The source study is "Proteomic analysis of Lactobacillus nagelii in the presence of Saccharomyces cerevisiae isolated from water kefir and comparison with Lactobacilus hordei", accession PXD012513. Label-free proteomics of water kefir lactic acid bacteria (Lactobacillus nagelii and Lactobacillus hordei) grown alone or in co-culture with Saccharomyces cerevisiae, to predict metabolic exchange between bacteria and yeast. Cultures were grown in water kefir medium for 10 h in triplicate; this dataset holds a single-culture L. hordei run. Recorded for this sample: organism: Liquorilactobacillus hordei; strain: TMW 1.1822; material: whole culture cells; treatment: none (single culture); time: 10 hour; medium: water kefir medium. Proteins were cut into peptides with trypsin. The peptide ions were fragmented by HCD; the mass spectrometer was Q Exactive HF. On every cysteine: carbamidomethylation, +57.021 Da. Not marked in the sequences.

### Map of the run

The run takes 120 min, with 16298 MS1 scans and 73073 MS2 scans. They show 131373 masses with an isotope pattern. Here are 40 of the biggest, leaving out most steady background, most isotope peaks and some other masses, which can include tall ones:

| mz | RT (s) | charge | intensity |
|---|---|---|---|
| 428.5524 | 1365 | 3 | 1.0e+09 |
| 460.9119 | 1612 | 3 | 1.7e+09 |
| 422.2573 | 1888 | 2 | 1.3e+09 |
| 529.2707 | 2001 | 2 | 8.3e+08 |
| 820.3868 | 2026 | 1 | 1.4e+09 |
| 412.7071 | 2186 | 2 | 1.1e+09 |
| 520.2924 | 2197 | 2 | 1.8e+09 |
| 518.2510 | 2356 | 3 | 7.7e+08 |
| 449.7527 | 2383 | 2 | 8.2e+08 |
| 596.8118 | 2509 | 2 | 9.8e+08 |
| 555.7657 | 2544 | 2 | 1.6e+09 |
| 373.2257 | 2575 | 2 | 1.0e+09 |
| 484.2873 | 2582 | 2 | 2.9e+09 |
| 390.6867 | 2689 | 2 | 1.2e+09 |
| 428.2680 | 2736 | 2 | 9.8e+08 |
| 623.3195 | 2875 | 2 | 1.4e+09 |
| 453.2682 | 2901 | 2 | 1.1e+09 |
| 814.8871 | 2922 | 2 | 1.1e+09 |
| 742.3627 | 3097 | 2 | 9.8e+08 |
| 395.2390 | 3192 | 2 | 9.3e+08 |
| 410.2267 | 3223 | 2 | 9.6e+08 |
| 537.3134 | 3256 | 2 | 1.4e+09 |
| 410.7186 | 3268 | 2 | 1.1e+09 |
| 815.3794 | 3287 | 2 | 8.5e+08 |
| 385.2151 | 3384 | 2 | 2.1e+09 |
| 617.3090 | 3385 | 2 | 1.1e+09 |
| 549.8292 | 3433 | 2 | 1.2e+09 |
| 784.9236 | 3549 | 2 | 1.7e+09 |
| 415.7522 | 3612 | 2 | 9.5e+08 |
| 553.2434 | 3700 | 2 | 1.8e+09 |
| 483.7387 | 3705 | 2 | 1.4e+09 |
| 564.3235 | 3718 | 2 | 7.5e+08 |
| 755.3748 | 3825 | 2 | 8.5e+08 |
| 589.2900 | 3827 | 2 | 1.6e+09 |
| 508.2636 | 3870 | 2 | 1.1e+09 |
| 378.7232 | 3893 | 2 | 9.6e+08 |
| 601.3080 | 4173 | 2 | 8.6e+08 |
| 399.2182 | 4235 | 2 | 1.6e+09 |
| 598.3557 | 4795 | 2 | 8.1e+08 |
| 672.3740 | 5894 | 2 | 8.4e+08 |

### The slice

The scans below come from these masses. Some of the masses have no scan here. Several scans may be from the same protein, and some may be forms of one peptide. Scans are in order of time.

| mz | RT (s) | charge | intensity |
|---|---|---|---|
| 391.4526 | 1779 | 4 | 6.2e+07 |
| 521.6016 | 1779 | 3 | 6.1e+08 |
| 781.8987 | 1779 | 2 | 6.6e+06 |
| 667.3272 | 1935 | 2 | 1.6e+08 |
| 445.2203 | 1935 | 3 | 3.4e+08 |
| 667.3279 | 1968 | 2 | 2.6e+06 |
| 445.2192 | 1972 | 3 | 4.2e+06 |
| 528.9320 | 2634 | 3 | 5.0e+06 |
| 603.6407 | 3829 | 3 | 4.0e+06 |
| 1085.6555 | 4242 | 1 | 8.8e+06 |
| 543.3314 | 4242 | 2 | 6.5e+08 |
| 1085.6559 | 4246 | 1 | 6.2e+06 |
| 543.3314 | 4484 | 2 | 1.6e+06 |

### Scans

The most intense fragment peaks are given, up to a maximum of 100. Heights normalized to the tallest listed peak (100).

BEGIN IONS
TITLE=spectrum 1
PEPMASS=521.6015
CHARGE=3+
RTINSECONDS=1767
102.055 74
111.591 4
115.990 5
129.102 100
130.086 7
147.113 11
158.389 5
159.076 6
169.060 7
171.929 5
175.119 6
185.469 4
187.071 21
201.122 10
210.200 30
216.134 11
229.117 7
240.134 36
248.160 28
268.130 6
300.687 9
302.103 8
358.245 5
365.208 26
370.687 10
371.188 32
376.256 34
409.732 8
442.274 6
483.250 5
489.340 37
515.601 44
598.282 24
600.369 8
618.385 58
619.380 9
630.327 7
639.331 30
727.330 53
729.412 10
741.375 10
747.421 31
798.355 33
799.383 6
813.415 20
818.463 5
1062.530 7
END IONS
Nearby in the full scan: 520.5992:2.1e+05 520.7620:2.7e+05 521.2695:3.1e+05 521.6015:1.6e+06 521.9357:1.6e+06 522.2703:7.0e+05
Peptide: EGVSKDEAEEIKTK, very high
Protein: Large ribosomal subunit protein bL12 (rplL, A0A3Q8CBH1, Liquorilactobacillus hordei)
Peaks accounted for: 102.055 [a1]; 129.102 [y1-H2O]; 130.086 [y1-NH3]; 147.113 [y1]; 159.076 [a2]; 169.060 [b2-H2O]; 187.071 [b2]; 216.134 [int. SK]; 248.160 [y2]; 268.130 [b3-H2O]; 300.687 [y5-H2O(2+)]; 358.245 [y3-H2O]; 365.208 [y6-H2O(2+)]; 376.256 [y3]; 409.732 [y7(2+)]; 483.250 [b5-H2O]; 489.340 [y4]; 515.601 [prec-H2O(3+)]; 598.282 [b6-H2O]; 600.369 [y5-H2O]; 618.385 [y5]; 630.327 [y11-H2O(2+)]; 639.331 [y11(2+)]; 727.330 [b7-H2O]; 729.412 [y6-H2O]; 747.421 [y6]; 798.355 [b8-H2O]; 818.463 [y7]; 1062.530 [y9]

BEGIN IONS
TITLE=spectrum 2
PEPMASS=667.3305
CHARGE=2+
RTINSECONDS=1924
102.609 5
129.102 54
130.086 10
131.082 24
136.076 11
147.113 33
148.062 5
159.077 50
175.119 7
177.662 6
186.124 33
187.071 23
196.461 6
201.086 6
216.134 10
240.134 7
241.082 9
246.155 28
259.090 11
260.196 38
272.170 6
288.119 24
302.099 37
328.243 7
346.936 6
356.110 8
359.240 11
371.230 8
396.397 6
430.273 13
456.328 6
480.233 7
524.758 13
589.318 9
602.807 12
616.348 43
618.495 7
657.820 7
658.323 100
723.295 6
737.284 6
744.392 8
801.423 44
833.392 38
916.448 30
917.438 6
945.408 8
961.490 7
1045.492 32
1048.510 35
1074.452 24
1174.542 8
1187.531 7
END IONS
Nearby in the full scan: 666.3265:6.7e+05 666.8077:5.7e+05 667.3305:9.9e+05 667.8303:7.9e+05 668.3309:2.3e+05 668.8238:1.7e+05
Relative to scan 1, this peptide measures about 229.14 Da lighter. Shared peaks include that scan's b2 and y1. Moved by the same mass, divided by the ion's charge: that scan's y4 to 260.196 (y2 here), y7 to 589.318 (y5 here), y9 to 833.392 (y7 here), y11(2+) to 524.758 (y9(2+) here).
Peptide: EGVSKDEAEEIK, very high
Protein: Large ribosomal subunit protein bL12 (rplL, A0A3Q8CBH1, Liquorilactobacillus hordei)
Peaks accounted for: 129.102 [y1-H2O]; 130.086 [y1-NH3]; 147.113 [y1]; 159.077 [a2]; 187.071 [b2]; 201.086 [int. EA]; 216.134 [int. SK]; 241.082 [int. EE-H2O]; 259.090 [int. EE]; 260.196 [y2]; 371.230 [y3-H2O]; 524.758 [y9(2+)]; 589.318 [y5]; 602.807 [y11(2+)]; 658.323 [prec-H2O(2+)]; 833.392 [y7]; 945.408 [b9]; 961.490 [y8]; 1048.510 [y9]; 1074.452 [b10]; 1187.531 [b11]

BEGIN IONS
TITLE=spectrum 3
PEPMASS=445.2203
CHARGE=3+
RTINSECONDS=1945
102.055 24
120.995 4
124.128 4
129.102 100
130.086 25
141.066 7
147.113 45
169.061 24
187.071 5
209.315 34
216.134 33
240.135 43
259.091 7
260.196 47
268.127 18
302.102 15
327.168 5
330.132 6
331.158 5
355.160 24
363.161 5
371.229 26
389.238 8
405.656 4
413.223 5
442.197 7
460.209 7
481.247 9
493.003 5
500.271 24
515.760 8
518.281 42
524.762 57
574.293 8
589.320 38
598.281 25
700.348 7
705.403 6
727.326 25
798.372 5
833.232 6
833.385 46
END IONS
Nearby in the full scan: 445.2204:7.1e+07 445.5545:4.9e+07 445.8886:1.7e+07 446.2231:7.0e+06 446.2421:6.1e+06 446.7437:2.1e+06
The same neutral mass as scan 2, in a different charge state and at about the same time. Shared peaks include that scan's b2, y1, y2, y5, y7 and y9(2+).
Peptide: EGVSKDEAEEIK, very high
Protein: Large ribosomal subunit protein bL12 (rplL, A0A3Q8CBH1, Liquorilactobacillus hordei)
Peaks accounted for: 102.055 [a1]; 129.102 [y1-H2O]; 130.086 [y1-NH3]; 147.113 [y1]; 169.061 [b2-H2O]; 187.071 [b2]; 216.134 [int. SK]; 259.091 [int. EE]; 260.196 [y2]; 268.127 [b3-H2O]; 330.132 [int. EAE]; 331.158 [int. SKD]; 355.160 [b4-H2O]; 371.229 [y3-H2O]; 389.238 [y3]; 481.247 [y8(2+)]; 500.271 [y4-H2O]; 515.760 [y9-H2O(2+)]; 518.281 [y4]; 524.762 [y9(2+)]; 574.293 [y10(2+)]; 589.320 [y5]; 598.281 [b6-H2O]; 700.348 [y6-H2O]; 727.326 [b7-H2O]; 798.372 [b8-H2O]; 833.385 [y7]

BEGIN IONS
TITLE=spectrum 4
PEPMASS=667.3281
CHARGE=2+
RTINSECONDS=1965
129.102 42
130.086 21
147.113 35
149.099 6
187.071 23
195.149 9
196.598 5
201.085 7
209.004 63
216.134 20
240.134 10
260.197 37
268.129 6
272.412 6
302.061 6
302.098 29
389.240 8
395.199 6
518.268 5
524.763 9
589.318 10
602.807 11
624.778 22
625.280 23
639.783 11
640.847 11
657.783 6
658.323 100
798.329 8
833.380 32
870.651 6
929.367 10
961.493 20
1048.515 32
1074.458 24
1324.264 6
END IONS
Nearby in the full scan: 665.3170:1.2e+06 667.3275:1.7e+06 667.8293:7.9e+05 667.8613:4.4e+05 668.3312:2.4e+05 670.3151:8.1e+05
Same neutral mass as scan 3, in a different charge state and at about the same time. Recurring here: that scan's b2, y1, y2, y3, y5 and y9(2+).
Peptide: EGVSKDEAEEIK, very high
Protein: Large ribosomal subunit protein bL12 (rplL, A0A3Q8CBH1, Liquorilactobacillus hordei)
Peaks accounted for: 129.102 [y1-H2O]; 130.086 [y1-NH3]; 147.113 [y1]; 187.071 [b2]; 201.085 [int. EA]; 216.134 [int. SK]; 260.197 [y2]; 268.129 [b3-H2O]; 389.240 [y3]; 524.763 [y9(2+)]; 589.318 [y5]; 602.807 [y11(2+)]; 658.323 [prec-H2O(2+)]; 1048.515 [y9]; 1074.458 [b10]

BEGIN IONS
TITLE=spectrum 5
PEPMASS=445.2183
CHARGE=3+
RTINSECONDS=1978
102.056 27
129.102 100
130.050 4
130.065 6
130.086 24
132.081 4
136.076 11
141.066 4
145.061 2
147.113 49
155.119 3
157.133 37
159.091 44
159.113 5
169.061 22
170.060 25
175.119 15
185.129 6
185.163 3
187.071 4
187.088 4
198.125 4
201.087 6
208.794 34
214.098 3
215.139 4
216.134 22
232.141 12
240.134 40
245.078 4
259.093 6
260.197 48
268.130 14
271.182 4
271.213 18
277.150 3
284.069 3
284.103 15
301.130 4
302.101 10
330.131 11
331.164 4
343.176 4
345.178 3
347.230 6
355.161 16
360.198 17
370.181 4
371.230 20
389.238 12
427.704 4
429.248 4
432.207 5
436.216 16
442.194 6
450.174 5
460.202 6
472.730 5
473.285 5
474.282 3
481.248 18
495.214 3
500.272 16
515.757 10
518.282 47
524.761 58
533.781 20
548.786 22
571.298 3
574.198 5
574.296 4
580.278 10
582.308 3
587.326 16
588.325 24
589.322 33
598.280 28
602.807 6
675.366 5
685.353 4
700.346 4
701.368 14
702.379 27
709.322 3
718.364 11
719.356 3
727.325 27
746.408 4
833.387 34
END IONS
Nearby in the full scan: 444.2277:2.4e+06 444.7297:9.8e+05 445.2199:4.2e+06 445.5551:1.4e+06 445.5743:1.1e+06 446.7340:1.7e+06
The same precursor as scan 3. Shared peaks include scan 3's y2, y3, y4, y5, y7, y8(2+), y9(2+) and y10(2+).
Peptide: EGVSKDEAEEIK, high
Protein: Large ribosomal subunit protein bL12 (rplL, A0A3Q8CBH1, Liquorilactobacillus hordei)
Peaks accounted for: 102.056 [a1]; 129.102 [y1-H2O]; 130.086 [y1-NH3]; 147.113 [y1]; 169.061 [b2-H2O]; 187.071 [b2]; 198.125 [int. SK-H2O]; 201.087 [int. EA]; 216.134 [int. SK]; 245.078 [int. DE]; 259.093 [int. EE]; 260.197 [y2]; 268.130 [b3-H2O]; 330.131 [int. EAE]; 331.164 [int. SKD]; 355.161 [b4-H2O]; 371.230 [y3-H2O]; 389.238 [y3]; 460.202 [int. SKDE]; 472.730 [y8-NH3(2+)]; 481.248 [y8(2+)]; 500.272 [y4-H2O]; 515.757 [y9-H2O(2+)]; 518.282 [y4]; 524.761 [y9(2+)]; 574.296 [y10(2+)]; 589.322 [y5]; 598.280 [b6-H2O]; 602.807 [y11(2+)]; 700.346 [y6-H2O]; 718.364 [y6]; 727.325 [b7-H2O]; 833.387 [y7]
Probably mixed in: WNNIQGR, charge 2, m/z 444.23; its peaks: 175.119 [y1]; 232.141 [y2]; 301.130 [b2]; 360.198 [y3]; 473.285 [y4]; 587.326 [y5]; 701.368 [y6]

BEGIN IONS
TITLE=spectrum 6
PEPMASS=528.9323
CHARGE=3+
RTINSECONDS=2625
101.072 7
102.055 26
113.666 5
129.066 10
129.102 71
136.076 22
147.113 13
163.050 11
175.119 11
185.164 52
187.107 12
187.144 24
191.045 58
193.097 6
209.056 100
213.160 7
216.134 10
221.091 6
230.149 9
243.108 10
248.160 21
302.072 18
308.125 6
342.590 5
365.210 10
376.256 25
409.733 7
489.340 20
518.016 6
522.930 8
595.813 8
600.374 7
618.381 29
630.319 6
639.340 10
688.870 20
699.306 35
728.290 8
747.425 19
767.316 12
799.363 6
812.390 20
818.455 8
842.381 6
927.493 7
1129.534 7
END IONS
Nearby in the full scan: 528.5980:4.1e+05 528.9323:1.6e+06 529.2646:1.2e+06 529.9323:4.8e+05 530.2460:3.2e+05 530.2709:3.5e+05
Against scan 1, the neutral mass is about 21.99 Da heavier. The peaks in common include scan 1's y2, y3, y4, y5, y6, y7, y7(2+) and y11(2+).
Peptide: EGVSKDEAEEIKTK plus a sodium ion in place of a proton (+21.982 Da), site not determined, high
Protein: Large ribosomal subunit protein bL12 (rplL, A0A3Q8CBH1, Liquorilactobacillus hordei)
Peaks accounted for: 102.055 [imm E]; 129.102 [y1-H2O]; 147.113 [y1]; 187.107 [int. VS]; 191.045 [b2-H2O]; 209.056 [b2]; 216.134 [int. SK]; 230.149 [y2-H2O]; 248.160 [y2]; 308.125 [b3]; 365.210 [y6-H2O(2+)]; 376.256 [y3]; 409.733 [y7(2+)]; 489.340 [y4]; 522.930 [prec-H2O(3+)]; 595.813 [y10(2+)]; 600.374 [y5-H2O]; 618.381 [y5]; 630.319 [y11-H2O(2+)]; 639.340 [y11(2+)]; 688.870 [y12(2+)]; 747.425 [y6]; 767.316 [b7]; 818.455 [y7]

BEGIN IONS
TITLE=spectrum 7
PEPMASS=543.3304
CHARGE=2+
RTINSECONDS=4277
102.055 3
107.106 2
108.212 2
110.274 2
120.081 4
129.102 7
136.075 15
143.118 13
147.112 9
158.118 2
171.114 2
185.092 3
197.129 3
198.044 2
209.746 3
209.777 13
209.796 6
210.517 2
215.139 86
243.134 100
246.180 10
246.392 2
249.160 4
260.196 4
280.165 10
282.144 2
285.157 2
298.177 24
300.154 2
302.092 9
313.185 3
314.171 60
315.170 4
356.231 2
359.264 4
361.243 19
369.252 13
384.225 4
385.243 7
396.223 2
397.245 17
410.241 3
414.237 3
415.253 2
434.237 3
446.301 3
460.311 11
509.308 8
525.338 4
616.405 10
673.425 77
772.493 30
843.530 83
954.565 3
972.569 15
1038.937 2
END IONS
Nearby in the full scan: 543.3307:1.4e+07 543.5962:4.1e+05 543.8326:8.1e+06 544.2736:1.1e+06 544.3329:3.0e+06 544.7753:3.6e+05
Peptide: LEAVGGVVTLK, very high
Protein: Large ribosomal subunit protein bL12 (rplL, A0A3Q8CBH1, Liquorilactobacillus hordei)
Peaks accounted for: 102.055 [imm E]; 129.102 [y1-H2O]; 143.118 [int. AV-CO]; 147.112 [y1]; 171.114 [int. AV]; 215.139 [a2]; 243.134 [b2]; 260.196 [y2]; 282.144 [int. EAV-H2O]; 285.157 [int. AVGG]; 300.154 [int. EAV]; 313.185 [int. VGGV]; 314.171 [b3]; 361.243 [y3]; 460.311 [y4]; 616.405 [y6]; 673.425 [y7]; 772.493 [y8]; 843.530 [y9]; 954.565 [y10-H2O]; 972.569 [y10]

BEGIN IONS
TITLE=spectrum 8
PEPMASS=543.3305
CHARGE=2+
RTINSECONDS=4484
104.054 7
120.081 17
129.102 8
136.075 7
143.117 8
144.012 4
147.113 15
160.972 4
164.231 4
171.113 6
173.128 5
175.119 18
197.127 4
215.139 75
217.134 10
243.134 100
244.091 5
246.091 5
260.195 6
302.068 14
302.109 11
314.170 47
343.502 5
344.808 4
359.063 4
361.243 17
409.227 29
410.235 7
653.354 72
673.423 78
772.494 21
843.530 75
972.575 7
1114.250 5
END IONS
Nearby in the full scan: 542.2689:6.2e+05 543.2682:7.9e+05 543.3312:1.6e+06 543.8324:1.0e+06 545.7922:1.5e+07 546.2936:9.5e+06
The same precursor as scan 7, but 3 min later. The peaks in common include scan 7's b3, y1, y2, y3, y7, y8, y9 and y10.
Peptide: LEAVGGVVTLK, very high
Protein: Large ribosomal subunit protein bL12 (rplL, A0A3Q8CBH1, Liquorilactobacillus hordei)
Peaks accounted for: 129.102 [y1-H2O]; 143.117 [int. AV-CO]; 147.113 [y1]; 171.113 [int. AV]; 215.139 [a2]; 243.134 [b2]; 260.195 [y2]; 314.170 [b3]; 361.243 [y3]; 673.423 [y7]; 772.494 [y8]; 843.530 [y9]; 972.575 [y10]

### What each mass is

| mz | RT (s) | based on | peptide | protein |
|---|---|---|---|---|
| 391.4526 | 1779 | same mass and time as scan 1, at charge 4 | EGVSKDEAEEIKTK | rplL |
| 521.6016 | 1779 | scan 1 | EGVSKDEAEEIKTK | rplL |
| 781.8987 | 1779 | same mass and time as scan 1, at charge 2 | EGVSKDEAEEIKTK | rplL |
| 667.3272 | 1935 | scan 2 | EGVSKDEAEEIK | rplL |
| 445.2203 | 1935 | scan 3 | EGVSKDEAEEIK | rplL |
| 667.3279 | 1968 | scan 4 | EGVSKDEAEEIK | rplL |
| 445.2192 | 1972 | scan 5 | EGVSKDEAEEIK | rplL |
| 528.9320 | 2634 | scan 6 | EGVSKDEAEEIKTK + a sodium ion in place of a proton (+21.982 Da) (site open) | rplL |
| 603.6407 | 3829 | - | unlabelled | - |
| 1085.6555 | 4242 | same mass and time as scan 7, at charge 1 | LEAVGGVVTLK | rplL |
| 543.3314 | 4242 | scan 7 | LEAVGGVVTLK | rplL |
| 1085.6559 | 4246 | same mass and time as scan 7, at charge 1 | LEAVGGVVTLK | rplL |
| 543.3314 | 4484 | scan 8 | LEAVGGVVTLK | rplL |

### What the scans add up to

- Scans 1, 2, 3, 4, 5, 6, 7 and 8: 3 peptides of Large ribosomal subunit protein bL12 (rplL, A0A3Q8CBH1, Liquorilactobacillus hordei). These scans cover residues 98-122 of its 122 residues.